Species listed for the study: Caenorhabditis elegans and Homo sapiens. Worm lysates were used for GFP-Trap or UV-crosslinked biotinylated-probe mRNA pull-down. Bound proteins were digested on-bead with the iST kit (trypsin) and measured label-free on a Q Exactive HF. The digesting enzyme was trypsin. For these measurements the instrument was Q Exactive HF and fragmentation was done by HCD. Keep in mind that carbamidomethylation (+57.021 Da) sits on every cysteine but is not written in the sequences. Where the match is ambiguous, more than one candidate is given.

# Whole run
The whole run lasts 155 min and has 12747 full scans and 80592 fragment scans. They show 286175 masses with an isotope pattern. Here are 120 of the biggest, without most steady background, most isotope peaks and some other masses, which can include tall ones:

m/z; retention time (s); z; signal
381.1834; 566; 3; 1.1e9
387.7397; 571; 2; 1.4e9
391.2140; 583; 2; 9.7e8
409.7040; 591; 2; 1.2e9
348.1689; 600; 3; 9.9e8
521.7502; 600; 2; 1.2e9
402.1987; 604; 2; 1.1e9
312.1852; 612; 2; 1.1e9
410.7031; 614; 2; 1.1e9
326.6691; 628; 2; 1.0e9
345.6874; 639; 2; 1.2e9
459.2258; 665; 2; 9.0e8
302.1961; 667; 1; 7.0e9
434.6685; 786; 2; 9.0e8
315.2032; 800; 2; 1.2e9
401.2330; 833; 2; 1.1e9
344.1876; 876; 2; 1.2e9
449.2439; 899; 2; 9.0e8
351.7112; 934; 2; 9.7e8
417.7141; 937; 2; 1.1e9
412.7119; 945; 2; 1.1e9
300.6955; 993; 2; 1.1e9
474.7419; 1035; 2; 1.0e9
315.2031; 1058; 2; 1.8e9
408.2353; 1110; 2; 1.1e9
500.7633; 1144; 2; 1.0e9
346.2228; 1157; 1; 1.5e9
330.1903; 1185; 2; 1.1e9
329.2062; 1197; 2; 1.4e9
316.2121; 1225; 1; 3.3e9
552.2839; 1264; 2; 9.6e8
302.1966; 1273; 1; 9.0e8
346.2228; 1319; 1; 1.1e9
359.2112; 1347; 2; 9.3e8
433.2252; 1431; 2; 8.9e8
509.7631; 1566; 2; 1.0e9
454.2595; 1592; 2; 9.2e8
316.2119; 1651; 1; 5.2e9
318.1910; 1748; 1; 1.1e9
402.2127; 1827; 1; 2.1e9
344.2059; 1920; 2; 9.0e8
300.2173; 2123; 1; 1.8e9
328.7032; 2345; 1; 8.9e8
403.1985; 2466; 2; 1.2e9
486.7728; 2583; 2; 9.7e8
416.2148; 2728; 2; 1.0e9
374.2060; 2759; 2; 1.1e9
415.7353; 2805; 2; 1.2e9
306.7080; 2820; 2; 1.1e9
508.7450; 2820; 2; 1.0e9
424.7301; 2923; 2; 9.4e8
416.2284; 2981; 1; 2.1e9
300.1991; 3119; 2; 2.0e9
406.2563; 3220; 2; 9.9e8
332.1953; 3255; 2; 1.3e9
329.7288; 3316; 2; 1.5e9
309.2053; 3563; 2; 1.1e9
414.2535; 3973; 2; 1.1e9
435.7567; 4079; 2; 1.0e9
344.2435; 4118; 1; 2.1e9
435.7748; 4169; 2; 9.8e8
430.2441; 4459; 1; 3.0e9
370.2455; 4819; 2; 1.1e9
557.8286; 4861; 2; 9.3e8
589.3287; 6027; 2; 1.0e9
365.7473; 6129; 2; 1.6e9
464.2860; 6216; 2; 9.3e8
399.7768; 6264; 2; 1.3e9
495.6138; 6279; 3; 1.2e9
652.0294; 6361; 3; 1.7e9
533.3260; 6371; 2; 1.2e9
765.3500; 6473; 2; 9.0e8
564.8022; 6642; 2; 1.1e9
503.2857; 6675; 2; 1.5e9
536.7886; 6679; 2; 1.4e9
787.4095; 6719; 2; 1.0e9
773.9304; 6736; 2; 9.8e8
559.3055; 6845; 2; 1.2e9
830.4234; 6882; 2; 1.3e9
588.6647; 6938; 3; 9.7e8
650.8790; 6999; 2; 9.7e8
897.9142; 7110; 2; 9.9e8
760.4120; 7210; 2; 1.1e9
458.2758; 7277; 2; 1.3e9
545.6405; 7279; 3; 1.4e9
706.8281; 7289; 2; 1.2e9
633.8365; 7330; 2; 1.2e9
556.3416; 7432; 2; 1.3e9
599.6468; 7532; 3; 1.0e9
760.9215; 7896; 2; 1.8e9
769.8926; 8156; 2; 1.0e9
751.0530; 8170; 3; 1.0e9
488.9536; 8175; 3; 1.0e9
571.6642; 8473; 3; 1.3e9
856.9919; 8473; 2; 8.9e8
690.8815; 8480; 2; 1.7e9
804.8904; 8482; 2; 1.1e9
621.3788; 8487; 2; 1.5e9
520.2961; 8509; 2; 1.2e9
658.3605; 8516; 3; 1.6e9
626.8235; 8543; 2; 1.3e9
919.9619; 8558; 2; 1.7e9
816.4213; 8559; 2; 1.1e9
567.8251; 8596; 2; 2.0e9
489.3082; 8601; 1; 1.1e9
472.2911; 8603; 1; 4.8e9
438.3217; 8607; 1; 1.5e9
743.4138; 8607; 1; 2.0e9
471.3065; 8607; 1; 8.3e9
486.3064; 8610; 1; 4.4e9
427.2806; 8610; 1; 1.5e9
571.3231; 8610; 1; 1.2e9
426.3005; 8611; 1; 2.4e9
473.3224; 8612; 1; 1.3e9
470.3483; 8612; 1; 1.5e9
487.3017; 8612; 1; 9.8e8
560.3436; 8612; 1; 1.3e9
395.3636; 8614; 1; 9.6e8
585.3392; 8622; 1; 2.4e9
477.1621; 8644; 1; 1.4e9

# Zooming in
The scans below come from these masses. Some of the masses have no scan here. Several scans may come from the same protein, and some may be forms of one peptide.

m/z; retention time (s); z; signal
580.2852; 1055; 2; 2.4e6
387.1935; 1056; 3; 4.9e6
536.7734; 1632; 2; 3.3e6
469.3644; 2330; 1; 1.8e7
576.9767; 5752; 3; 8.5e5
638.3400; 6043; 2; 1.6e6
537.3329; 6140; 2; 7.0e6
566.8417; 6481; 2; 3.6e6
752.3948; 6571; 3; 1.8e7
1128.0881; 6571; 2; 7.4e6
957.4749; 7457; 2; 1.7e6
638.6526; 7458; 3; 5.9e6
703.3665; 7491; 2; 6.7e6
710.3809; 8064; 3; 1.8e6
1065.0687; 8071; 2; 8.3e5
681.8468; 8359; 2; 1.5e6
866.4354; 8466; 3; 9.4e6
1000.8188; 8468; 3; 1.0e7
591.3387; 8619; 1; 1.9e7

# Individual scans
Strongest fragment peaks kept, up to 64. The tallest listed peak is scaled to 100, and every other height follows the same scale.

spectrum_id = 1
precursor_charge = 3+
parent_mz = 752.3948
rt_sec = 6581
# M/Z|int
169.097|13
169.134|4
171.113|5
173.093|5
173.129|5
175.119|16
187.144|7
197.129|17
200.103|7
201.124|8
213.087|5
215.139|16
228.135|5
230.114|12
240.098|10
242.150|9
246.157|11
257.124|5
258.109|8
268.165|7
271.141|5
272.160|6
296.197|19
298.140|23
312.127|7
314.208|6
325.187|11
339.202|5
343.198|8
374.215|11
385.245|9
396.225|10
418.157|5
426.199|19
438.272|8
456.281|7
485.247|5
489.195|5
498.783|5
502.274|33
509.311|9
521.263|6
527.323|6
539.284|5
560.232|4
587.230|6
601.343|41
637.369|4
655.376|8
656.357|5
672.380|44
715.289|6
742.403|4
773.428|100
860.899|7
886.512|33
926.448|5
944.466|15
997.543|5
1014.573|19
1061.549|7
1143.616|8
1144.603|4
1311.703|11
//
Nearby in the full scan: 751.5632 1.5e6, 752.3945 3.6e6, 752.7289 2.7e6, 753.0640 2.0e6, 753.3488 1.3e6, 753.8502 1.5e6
Annotation:
175.119,y1 +R
246.157,y2 +A
374.215,y3 +Q
502.274,y4 +Q
601.343,y5 +V
672.380,y6 +A
773.428,y7 +T
886.512,y8 +L
1014.573,y9 +Q
1143.616,y10 +E
1311.703,y12 +PA
656.357,y12++
215.139,b2 +LT
314.208,b3 +V
385.245,b4 +A
456.281,b5 +A
527.323,b6 +A
655.376,b7 +Q
944.466,b10 +SSD
485.247,y4-NH3
997.543,y9-NH3
498.783,y9-H2O++
197.129,b2-H2O
296.197,b3-H2O
438.272,b5-H2O
509.311,b6-H2O
637.369,b7-H2O
187.144,a2
169.097,int PA
171.113,int VA
173.093,int TA
173.129,int TV-CO
200.103,int AQ
201.124,int TV
213.087,int DP
228.135,int VQ
230.114,int EQ-CO
240.098,int EQ-H2O
242.150,int QL
257.124,int QQ
258.109,int EQ
271.141,int AAQ
272.160,int TVA
298.140,int PAE
325.187,int QLT-H2O
343.198,int QLT
418.157,int QSSD
426.199,int PAEQ
539.284,int PAEQL
Best hit: LTVAAAQSSDPAEQLTAVQQAR [very high, 99%]

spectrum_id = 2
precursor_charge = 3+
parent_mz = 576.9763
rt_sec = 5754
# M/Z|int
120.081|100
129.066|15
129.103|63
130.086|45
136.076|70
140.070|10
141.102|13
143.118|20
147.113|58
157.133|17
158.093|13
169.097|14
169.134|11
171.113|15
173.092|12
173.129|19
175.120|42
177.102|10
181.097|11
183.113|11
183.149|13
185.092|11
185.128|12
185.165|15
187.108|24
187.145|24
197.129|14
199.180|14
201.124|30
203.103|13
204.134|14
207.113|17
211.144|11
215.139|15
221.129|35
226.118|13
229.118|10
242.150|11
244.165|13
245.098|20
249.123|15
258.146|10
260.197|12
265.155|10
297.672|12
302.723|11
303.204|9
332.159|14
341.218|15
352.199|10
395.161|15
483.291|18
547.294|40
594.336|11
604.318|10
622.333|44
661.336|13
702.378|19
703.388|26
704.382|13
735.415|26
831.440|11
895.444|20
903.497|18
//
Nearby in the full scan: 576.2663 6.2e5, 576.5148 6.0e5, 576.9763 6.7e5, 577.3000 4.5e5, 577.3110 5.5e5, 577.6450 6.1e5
Annotation:
147.113,y1 +K
204.134,y2 +G
303.204,y3 +V
547.294,y5 +PM(+15.99)
661.336,y6 +N
895.444,y8 +SF
215.139,b2 +LT
352.199,b3 +H
622.333,b6 +NGV
735.415,b7 +I
129.103,y1-H2O
130.086,y1-NH3
187.108,y2-NH3
483.291,y5-CH4SO
831.440,y8-CH4SO
197.129,b2-H2O
604.318,b6-H2O
187.145,a2
594.336,a6
120.081,imm(F)
Best hit: LTHNGVIVSFNPM(+15.99)VGK [very high, 99%]

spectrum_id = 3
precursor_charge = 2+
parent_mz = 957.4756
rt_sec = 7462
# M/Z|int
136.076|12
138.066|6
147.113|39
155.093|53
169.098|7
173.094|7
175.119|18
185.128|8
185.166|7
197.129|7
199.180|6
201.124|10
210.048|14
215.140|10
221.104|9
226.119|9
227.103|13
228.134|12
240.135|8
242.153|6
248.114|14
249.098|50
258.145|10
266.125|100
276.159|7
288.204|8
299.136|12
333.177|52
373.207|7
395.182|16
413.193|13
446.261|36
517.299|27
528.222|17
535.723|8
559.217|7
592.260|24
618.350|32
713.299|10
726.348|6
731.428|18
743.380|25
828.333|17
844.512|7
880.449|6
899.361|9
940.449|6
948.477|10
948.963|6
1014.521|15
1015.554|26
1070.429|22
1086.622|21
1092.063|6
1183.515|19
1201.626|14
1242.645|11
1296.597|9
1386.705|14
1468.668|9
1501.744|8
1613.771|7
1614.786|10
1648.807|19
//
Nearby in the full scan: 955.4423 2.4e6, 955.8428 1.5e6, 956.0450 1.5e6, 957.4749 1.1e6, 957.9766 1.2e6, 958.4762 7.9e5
Annotation:
147.113,y1 +K
276.159,y2 +E
333.177,y3 +G
446.261,y4 +L
517.299,y5 +A
618.350,y6 +T
731.428,y7 +L
844.512,y8 +L
1086.622,y11 +AGN
1201.626,y12 +D
1386.705,y14 +NA
1501.744,y15 +D
1648.807,y16 +F
266.125,b2 +HQ
413.193,b3 +F
528.222,b4 +D
713.299,b6 +NA
828.333,b7 +D
899.361,b8 +A
1070.429,b10 +GN
535.723,b10++
1183.515,b11 +L
592.260,b11++
1296.597,b12 +L
1468.668,b14 +TA
258.145,y2-H2O
248.114,b2-H2O
249.098,b2-NH3
395.182,b3-H2O
948.477,p-H2O++
948.963,p-NH3++
173.094,int TA
185.128,int AL
197.129,int LT-H2O
215.140,int LT
228.134,int NL
Best hit: HQFDNADAGNLLTALGEK [very high, 99%]

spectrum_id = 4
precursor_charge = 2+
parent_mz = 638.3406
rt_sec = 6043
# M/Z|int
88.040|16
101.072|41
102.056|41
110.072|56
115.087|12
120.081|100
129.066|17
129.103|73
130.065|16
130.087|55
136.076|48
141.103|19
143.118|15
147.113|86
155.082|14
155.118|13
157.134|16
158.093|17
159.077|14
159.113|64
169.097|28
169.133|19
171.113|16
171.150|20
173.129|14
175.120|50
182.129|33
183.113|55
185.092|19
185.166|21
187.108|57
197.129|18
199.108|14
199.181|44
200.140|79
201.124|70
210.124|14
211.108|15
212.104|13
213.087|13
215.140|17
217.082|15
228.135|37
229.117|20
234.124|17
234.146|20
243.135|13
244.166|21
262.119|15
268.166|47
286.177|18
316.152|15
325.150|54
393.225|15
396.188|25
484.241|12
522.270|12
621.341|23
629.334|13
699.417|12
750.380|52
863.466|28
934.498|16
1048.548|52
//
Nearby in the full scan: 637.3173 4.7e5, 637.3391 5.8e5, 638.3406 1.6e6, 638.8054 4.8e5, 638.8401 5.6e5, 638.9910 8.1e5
Annotation:
175.120,y1 +R
393.225,y3 +FA
522.270,y4 +E
621.341,y5 +V
750.380,y6 +E
863.466,y7 +I
934.498,y8 +A
1048.548,y9 +N
228.135,b2 +QV
158.093,y1-NH3
210.124,b2-H2O
211.108,b2-NH3
325.150,b3-NH3
396.188,b4-NH3
101.072,a1
200.140,a2
629.334,p-H2O++
102.056,imm(E)
120.081,imm(F)
Best hit: QVNAIEVEFAR [very high, 99%]

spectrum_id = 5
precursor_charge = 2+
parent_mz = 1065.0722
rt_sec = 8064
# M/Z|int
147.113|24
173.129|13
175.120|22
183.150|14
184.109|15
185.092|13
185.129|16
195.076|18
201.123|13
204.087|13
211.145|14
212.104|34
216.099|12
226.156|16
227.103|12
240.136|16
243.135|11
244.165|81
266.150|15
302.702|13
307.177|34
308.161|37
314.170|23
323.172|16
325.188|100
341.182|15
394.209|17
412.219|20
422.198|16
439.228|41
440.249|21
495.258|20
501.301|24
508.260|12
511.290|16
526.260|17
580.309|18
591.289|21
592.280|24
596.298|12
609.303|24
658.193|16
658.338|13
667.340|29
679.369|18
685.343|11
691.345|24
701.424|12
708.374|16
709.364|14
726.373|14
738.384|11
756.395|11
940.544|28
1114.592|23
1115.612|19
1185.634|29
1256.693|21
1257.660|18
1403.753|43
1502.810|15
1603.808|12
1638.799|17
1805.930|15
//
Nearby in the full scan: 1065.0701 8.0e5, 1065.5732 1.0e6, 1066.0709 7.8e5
Annotation:
147.113,y1 +K
244.165,y2 +P
501.301,y5 +ASV
701.424,y7 +TV
940.544,y10 +PAA
1114.592,y12 +SS
1185.634,y13 +A
1256.693,y14 +A
1403.753,y15 +F
1502.810,y16 +V
212.104,b2 +NP
325.188,b3 +L
439.228,b4 +N
526.260,b5 +S
726.373,b7 +TV
226.156,y2-H2O
195.076,b2-NH3
307.177,b3-H2O
308.161,b3-NH3
422.198,b4-NH3
508.260,b5-H2O
609.303,b6-H2O
708.374,b7-H2O
709.364,b7-NH3
184.109,a2
173.129,int TV-CO
183.150,int PL-CO
185.092,int SP
201.123,int TV
211.145,int PL
341.182,int PAAT
412.219,int PLNS
440.249,int PAATV
511.290,int PAATVA
Best hit: NPLNSTVFAASSPAATVASVPK [very high, 99%]

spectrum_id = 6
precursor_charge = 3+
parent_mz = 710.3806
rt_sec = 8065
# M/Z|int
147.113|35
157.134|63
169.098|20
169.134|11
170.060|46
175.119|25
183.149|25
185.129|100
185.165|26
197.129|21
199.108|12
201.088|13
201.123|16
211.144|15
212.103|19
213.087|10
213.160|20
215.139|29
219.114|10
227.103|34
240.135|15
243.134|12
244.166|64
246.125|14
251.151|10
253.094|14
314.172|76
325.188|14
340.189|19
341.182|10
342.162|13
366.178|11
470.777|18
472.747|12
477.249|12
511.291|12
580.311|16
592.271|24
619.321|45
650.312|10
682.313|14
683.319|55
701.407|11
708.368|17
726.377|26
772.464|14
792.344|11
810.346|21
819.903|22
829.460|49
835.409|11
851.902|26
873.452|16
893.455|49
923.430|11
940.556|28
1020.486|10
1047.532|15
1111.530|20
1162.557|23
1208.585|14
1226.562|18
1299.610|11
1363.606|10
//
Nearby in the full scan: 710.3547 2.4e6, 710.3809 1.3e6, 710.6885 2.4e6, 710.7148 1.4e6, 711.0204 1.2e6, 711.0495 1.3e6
Same neutral mass as scan 5, at another charge and at about the same time. The peaks in common include scan 5's b2, b3, b7, y1, y2 and y10.
Annotation:
147.113,y1 +K
244.166,y2 +P
772.464,y8
940.556,y10 +PA
470.777,y10++
212.103,b2 +NP
325.188,b3 +L
726.377,b7
873.452,b8 +F
708.368,b7-H2O
Best hit: NPLNSTVFAASSPAATVASVPK [high, 90%]
Further peaks fit a co-eluting peptide: LAEIPELHDSMPLPYM(+15.99)TR, 3+, precursor 710.35. Ions: y1 175.119, b2 185.129, b3 314.172, y5 683.319, y7 893.455, y9 1111.530, y10 1226.562

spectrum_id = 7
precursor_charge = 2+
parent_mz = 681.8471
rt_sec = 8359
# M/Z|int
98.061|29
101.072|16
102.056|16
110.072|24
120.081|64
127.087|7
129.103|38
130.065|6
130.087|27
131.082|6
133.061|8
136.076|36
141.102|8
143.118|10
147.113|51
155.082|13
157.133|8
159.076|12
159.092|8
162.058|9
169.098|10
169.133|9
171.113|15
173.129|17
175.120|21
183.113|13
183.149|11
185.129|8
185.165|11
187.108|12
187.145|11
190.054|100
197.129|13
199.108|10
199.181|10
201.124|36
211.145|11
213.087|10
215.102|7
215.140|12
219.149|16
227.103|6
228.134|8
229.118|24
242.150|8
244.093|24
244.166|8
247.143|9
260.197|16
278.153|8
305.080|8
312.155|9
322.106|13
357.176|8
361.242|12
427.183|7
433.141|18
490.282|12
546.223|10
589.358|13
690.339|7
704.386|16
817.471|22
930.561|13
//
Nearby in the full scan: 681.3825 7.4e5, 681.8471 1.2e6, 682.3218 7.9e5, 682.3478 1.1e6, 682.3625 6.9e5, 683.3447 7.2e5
Annotation:
147.113,y1 +K
260.197,y2 +L
361.242,y3 +T
490.282,y4 +E
589.358,y5 +V
704.386,y6 +D
817.471,y7 +L
930.561,y8 +L
190.054,b1 +(+42.01)-M(+15.99)
305.080,b2 +D
433.141,b3 +Q
546.223,b4 +L
129.103,y1-H2O
130.087,y1-NH3
162.058,a1
357.176,int DQL
101.072,imm(Q)
102.056,imm(E)
Best hit: (+42.01)-M(+15.99)DQLLDVETLK [very high, 99%]

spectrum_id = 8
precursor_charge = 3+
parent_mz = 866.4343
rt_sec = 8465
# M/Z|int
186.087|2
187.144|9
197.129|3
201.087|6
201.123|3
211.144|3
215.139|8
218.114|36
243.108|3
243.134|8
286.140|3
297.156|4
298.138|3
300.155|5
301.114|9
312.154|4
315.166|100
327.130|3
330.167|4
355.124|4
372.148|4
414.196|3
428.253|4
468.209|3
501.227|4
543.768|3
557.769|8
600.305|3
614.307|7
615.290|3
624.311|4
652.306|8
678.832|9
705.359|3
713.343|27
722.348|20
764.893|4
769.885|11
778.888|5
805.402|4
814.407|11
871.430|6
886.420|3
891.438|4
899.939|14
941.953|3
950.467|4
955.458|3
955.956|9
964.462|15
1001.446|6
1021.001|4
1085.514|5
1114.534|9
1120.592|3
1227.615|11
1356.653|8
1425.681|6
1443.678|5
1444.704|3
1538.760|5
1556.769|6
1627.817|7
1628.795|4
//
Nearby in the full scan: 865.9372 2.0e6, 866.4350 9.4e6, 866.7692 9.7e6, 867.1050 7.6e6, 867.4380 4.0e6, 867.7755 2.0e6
Annotation:
218.114,y2 +AQ
315.166,y3 +P
428.253,y4 +I
215.139,b2 +TI
330.167,b3 +D
652.306,b6 +GQH
886.420,b8 +PH
1001.446,b9 +D
501.227,b9++
1114.534,b10 +I
557.769,b10++
1227.615,b11 +I
614.307,b11++
1356.653,b12 +E
678.832,b12++
1443.678,b13 +S
722.348,b13++
1556.769,b14 +I
778.888,b14++
1627.817,b15 +A
814.407,b15++
871.430,b16++ +N
899.939,b17++ +G
964.462,b18++ +E
1021.001,b19++ +I
1085.514,b20++ +E
201.087,y2-NH3
297.156,y3-H2O
298.138,y3-NH3
197.129,b2-H2O
312.154,b3-H2O
1425.681,b13-H2O
713.343,b13-H2O++
1538.760,b14-H2O
769.885,b14-H2O++
805.402,b15-H2O++
891.438,b17-NH3++
955.458,b18-H2O++
955.956,b18-NH3++
187.144,a2
624.311,a6
186.087,int GQ
201.123,int SI
211.144,int IP
243.108,int ANG
243.134,int IE
286.140,int IDG
300.155,int GEI
301.114,int DGQ
414.196,int IDGQ
705.359,int PHDIIE
Best hit: TIDGQHPHDIIESIANGEIEIPAQ [very high, 99%]

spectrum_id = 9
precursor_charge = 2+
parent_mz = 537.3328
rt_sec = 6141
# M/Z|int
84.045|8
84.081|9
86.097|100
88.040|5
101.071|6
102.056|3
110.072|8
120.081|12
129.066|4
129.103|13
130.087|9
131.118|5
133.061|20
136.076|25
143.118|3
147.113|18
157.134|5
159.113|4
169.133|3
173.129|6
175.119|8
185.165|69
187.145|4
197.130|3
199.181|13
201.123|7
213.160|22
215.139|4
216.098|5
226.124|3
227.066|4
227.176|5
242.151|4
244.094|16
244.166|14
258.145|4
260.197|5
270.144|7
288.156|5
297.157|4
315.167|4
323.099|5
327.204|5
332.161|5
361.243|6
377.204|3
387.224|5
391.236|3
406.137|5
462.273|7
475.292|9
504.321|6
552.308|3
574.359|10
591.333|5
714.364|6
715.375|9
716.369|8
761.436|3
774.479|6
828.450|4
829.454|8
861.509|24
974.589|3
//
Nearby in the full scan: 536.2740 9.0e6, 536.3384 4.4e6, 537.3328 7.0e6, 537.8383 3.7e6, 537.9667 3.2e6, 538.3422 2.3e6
Annotation:
147.113,y1 +K
260.197,y2 +L
361.243,y3 +T
475.292,y4 +N
574.359,y5 +V
774.479,y7 +SI
861.509,y8 +S
974.589,y9 +L
213.160,b2 +VL
387.224,b4 +SS
129.103,y1-H2O
130.087,y1-NH3
185.165,a2
173.129,int LS-CO
187.145,int TL-CO
197.130,int TL-H2O
201.123,int LS
215.139,int TL
216.098,int NT
270.144,int LSS-H2O
288.156,int LSS
297.157,int VNT-H2O
315.167,int VNT
327.204,int IVN
84.081,imm(K-NH3)
86.097,imm(L/I)
Best hit: VLSSIVNTLK [very high, 99%]

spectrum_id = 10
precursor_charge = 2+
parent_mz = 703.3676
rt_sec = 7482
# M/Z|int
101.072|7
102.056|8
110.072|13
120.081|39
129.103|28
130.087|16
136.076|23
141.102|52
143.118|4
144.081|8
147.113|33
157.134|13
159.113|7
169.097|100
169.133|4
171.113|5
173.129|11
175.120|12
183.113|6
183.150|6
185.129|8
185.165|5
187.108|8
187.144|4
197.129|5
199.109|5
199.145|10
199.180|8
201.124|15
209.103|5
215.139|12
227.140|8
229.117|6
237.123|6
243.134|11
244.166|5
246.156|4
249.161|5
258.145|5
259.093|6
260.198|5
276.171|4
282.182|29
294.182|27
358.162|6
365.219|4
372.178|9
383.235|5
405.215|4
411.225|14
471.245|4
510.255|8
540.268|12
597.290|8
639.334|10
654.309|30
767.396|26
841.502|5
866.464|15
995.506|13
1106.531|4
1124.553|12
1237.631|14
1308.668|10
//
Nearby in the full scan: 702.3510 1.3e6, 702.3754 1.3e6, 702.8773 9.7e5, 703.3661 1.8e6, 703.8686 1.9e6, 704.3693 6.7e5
Annotation:
147.113,y1 +K
294.182,y2 +F
510.255,y4 +SE
597.290,y5 +S
654.309,y6 +G
767.396,y7 +L
866.464,y8 +V
995.506,y9 +E
1124.553,y10 +E
1237.631,y11 +L
1308.668,y12 +A
169.097,b2 +PA
282.182,b3 +L
411.225,b4 +E
540.268,b5 +E
639.334,b6 +V
129.103,y1-H2O
130.087,y1-NH3
276.171,y2-H2O
405.215,y3-H2O
1106.531,y10-H2O
141.102,a2
143.118,int LG-CO
157.134,int AL-CO
171.113,int LG
185.129,int AL
201.124,int EV-CO
215.139,int LE-CO
229.117,int EV
243.134,int LE
258.145,int LGS
259.093,int EE
358.162,int EEV
372.178,int LEE
471.245,int LEEV
102.056,imm(E)
120.081,imm(F)
Best hit: PALEEVLGSSEFK [very high, 99%]

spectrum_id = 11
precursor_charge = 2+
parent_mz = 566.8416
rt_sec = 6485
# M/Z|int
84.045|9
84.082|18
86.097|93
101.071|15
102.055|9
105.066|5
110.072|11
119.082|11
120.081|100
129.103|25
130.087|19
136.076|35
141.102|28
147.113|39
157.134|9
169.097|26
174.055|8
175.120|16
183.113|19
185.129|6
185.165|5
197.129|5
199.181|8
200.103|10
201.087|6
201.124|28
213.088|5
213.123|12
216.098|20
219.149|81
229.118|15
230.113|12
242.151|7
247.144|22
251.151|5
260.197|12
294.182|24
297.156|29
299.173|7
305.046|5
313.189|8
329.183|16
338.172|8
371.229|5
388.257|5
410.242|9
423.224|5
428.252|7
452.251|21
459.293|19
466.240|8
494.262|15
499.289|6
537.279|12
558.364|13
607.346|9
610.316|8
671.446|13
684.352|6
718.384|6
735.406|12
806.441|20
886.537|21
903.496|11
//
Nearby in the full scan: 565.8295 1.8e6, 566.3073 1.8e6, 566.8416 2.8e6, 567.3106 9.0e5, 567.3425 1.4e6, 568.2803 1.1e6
Annotation:
147.113,y1 +K
260.197,y2 +I
388.257,y3 +Q
459.293,y4 +A
558.364,y5 +V
671.446,y6 +L
886.537,y8 +SQ
247.144,b2 +FV
129.103,y1-H2O
130.087,y1-NH3
371.229,y3-NH3
219.149,a2
200.103,int AQ
216.098,int SQ
242.151,int QL
299.173,int VAQ
313.189,int AQI
329.183,int SQL
428.252,int VSQL
84.045,imm(Q-NH3)
84.082,imm(K-NH3)
86.097,imm(L/I)
101.071,imm(Q)
120.081,imm(F)
Best hit: FVSQLVAQIK [very high, 99%]
Further peaks fit a co-eluting peptide: LDPAQIAEFK, 2+, precursor 566.31. Ions: b2 229.118, y2 294.182, y3 423.224, y4 494.262, y5 607.346, y6 735.406, y7 806.441, y8 903.496

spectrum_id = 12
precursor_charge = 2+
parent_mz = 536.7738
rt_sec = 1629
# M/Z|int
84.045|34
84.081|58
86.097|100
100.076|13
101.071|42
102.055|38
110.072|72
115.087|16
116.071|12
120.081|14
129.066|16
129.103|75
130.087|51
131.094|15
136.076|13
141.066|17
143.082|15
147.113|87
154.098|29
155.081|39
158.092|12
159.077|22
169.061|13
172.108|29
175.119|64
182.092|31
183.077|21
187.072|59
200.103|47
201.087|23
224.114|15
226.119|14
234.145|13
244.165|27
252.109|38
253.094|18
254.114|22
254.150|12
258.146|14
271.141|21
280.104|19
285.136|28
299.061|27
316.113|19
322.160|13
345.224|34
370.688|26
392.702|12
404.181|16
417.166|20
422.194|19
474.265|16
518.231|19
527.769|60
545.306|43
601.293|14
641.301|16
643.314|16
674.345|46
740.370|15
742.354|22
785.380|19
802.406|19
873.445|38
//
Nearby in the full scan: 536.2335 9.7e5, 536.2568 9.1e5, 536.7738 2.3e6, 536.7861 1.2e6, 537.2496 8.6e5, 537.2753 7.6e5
Annotation:
175.119,y1 +R
345.224,y3 +GL
474.265,y4 +E
545.306,y5 +A
674.345,y6 +E
802.406,y7 +Q
873.445,y8 +A
200.103,b2 +QA
271.141,b3 +A
158.092,y1-NH3
785.380,y7-NH3
392.702,y7-H2O++
182.092,b2-H2O
183.077,b2-NH3
254.114,b3-NH3
101.071,a1
172.108,a2
527.769,p-H2O++
84.045,imm(E-H2O)
86.097,imm(L/I)
102.055,imm(E)
Best hit: QAAQEAEGLR [very high, 99%]

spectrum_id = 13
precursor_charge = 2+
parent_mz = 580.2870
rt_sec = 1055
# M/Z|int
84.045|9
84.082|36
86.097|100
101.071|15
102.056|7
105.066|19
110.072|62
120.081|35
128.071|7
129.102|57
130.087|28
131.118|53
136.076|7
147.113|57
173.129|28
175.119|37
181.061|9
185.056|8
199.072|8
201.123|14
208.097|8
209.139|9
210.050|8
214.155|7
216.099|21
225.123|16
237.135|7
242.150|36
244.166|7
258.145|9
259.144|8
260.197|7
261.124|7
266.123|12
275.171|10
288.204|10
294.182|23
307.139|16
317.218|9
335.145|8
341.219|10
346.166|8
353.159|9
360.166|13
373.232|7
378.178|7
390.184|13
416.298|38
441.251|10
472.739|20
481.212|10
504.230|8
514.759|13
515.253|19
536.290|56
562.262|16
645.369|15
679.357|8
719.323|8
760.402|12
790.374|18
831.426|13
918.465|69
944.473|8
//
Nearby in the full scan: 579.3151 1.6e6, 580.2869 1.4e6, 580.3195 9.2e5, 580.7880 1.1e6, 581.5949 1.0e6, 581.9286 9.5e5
Annotation:
147.113,y1 +K
294.182,y2 +F
441.251,y3 +F
679.357,y5 +TH
944.473,y7 +HQ
472.739,y7++
216.099,b2 +SQ
353.159,b3 +H
481.212,b4 +Q
719.323,b6 +TH
360.166,b6++
129.102,y1-H2O
130.087,y1-NH3
199.072,b2-NH3
335.145,b3-H2O
504.230,int HQTH
84.045,imm(Q-NH3)
84.082,imm(K-NH3)
101.071,imm(Q)
110.072,imm(H)
120.081,imm(F)
Best hit: SQHQTHFFK [very high, 99%]

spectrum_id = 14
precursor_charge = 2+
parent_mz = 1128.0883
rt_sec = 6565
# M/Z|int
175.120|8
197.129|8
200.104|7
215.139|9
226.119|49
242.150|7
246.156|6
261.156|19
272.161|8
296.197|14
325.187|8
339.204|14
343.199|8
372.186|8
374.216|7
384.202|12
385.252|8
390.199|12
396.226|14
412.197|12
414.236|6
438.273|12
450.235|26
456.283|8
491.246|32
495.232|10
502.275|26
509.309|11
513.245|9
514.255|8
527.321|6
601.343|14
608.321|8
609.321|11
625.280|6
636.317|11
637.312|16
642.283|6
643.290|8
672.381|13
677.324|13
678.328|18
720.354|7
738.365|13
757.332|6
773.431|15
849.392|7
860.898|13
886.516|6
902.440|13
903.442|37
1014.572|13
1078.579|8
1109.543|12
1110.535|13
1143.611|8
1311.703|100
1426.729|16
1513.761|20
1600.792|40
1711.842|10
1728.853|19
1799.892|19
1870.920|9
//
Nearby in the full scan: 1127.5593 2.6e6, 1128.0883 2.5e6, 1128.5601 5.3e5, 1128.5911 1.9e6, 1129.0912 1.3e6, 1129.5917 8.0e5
Same neutral mass as scan 1, in a different charge state and at about the same time. The peaks in common include scan 1's y4, y5, y6, y7, y8, y9, y10 and y12.
Annotation:
175.120,y1 +R
246.156,y2 +A
374.216,y3 +Q
502.275,y4 +Q
601.343,y5 +V
672.381,y6 +A
773.431,y7 +T
886.516,y8 +L
1014.572,y9 +Q
1143.611,y10 +E
1311.703,y12 +PA
1426.729,y13 +D
1513.761,y14 +S
1600.792,y15 +S
1728.853,y16 +Q
1799.892,y17 +A
1870.920,y18 +A
215.139,b2 +LT
456.283,b5 +VAA
527.321,b6 +A
1711.842,y16-NH3
197.129,b2-H2O
296.197,b3-H2O
438.273,b5-H2O
509.309,b6-H2O
200.104,int AQ
242.150,int QL
272.161,int TVA
325.187,int QLT-H2O
343.199,int QLT
414.236,int QLTA
Best hit: LTVAAAQSSDPAEQLTAVQQAR [very high, 99%]

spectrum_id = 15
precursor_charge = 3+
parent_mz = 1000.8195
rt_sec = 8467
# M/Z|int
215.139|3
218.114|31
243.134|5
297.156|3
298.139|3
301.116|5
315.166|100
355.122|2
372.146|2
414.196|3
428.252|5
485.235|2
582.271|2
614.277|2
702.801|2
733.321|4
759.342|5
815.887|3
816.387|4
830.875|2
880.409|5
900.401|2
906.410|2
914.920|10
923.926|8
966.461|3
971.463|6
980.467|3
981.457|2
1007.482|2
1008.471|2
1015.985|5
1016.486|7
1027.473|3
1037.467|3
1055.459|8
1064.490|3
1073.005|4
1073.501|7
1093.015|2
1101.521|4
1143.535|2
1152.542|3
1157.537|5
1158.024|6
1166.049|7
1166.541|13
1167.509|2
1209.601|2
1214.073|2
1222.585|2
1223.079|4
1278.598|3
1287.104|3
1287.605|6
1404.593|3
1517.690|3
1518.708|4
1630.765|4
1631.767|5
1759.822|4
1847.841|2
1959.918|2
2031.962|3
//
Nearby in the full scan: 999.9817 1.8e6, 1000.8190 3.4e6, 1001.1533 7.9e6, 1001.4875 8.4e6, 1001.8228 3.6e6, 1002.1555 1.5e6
Relative to scan 8, the neutral mass is about 403.16 Da heavier. The peaks in common include scan 8's y2, y3 and y4. Moved by the same mass, divided by the ion's charge: that scan's b3 to 733.321 (b7 here), b6 to 1055.459 (b10 here), b9 to 1404.593 (b13 here), b9++ to 702.801 (b13++ here), b10 to 1517.690 (b14 here).
Annotation:
218.114,y2 +AQ
315.166,y3 +P
428.252,y4 +I
733.321,b7
1055.459,b10 +GQH
1404.593,b13 +PHD
702.801,b13++
1517.690,b14 +I
759.342,b14++
1630.765,b15 +I
815.887,b15++
1759.822,b16 +E
880.409,b16++
923.926,b17++ +S
1959.918,b18 +I
980.467,b18++
1015.985,b19++ +A
1073.005,b20++ +N
1101.521,b21++ +G
1166.049,b22++ +E
1222.585,b23++ +I
1287.104,b24++ +E
297.156,y3-H2O
298.139,y3-NH3
914.920,b17-H2O++
971.463,b18-H2O++
1007.482,b19-NH3++
1064.490,b20-NH3++
1093.015,b21-NH3++
1157.537,b22-NH3++
1214.073,b23-NH3++
1278.598,b24-NH3++
215.139,int TI
243.134,int IE
301.116,int DGQ
414.196,int IDGQ
816.387,b15++ isotope
1016.486,b19++ isotope
1073.501,b20++ isotope
1223.079,b23++ isotope
1287.605,b24++ isotope
1631.767,b15 isotope
Best hit: SVGCTIDGQHPHDIIESIANGEIEIPAQ [very high, 99%]

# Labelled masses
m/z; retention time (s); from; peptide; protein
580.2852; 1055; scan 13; SQHQTHFFK; mrpl-18
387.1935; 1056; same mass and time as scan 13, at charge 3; SQHQTHFFK; mrpl-18
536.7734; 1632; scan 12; QAAQEAEGLR; dnc-1
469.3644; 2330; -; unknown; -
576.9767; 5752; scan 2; LTHNGVIVSFNPM(+15.99)VGK; emc-1
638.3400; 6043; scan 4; QVNAIEVEFAR; dnc-1
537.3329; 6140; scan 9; VLSSIVNTLK; anp-1
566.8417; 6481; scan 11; FVSQLVAQIK; ufl-1
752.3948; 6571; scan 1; LTVAAAQSSDPAEQLTAVQQAR; ima-3
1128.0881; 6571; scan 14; LTVAAAQSSDPAEQLTAVQQAR; ima-3
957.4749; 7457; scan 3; HQFDNADAGNLLTALGEK; anp-1
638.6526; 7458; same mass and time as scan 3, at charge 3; HQFDNADAGNLLTALGEK; anp-1
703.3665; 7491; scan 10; PALEEVLGSSEFK; ufl-1
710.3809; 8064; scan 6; NPLNSTVFAASSPAATVASVPK; npp-16
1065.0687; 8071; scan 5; NPLNSTVFAASSPAATVASVPK; npp-16
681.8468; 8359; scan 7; (+42.01)-M(+15.99)DQLLDVETLK; tin-13
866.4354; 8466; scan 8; TIDGQHPHDIIESIANGEIEIPAQ; rpl-12
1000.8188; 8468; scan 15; SVGCTIDGQHPHDIIESIANGEIEIPAQ; rpl-12
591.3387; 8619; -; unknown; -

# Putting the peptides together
- Scans 3 and 9: 2 peptides of Aminopeptidase (anp-1, Q22317). These scans cover residues 513-530 and 924-933 of its 988 residues.
- Scans 4 and 12: 2 peptides of Dynactin subunit 1 (dnc-1, E2JKZ0). These scans cover residues 680-690 and 1044-1053 of its 1351 residues.
- Scans 8 and 15: 2 peptides of Large ribosomal subunit protein uL11 (rpl-12, P61866). These scans cover residues 138-165 of its 165 residues.
- Scans 10 and 11: 2 peptides of E3 UFM1-protein ligase 1 homolog (ufl-1, Q17750). These scans cover residues 279-291 and 679-688 of its 735 residues.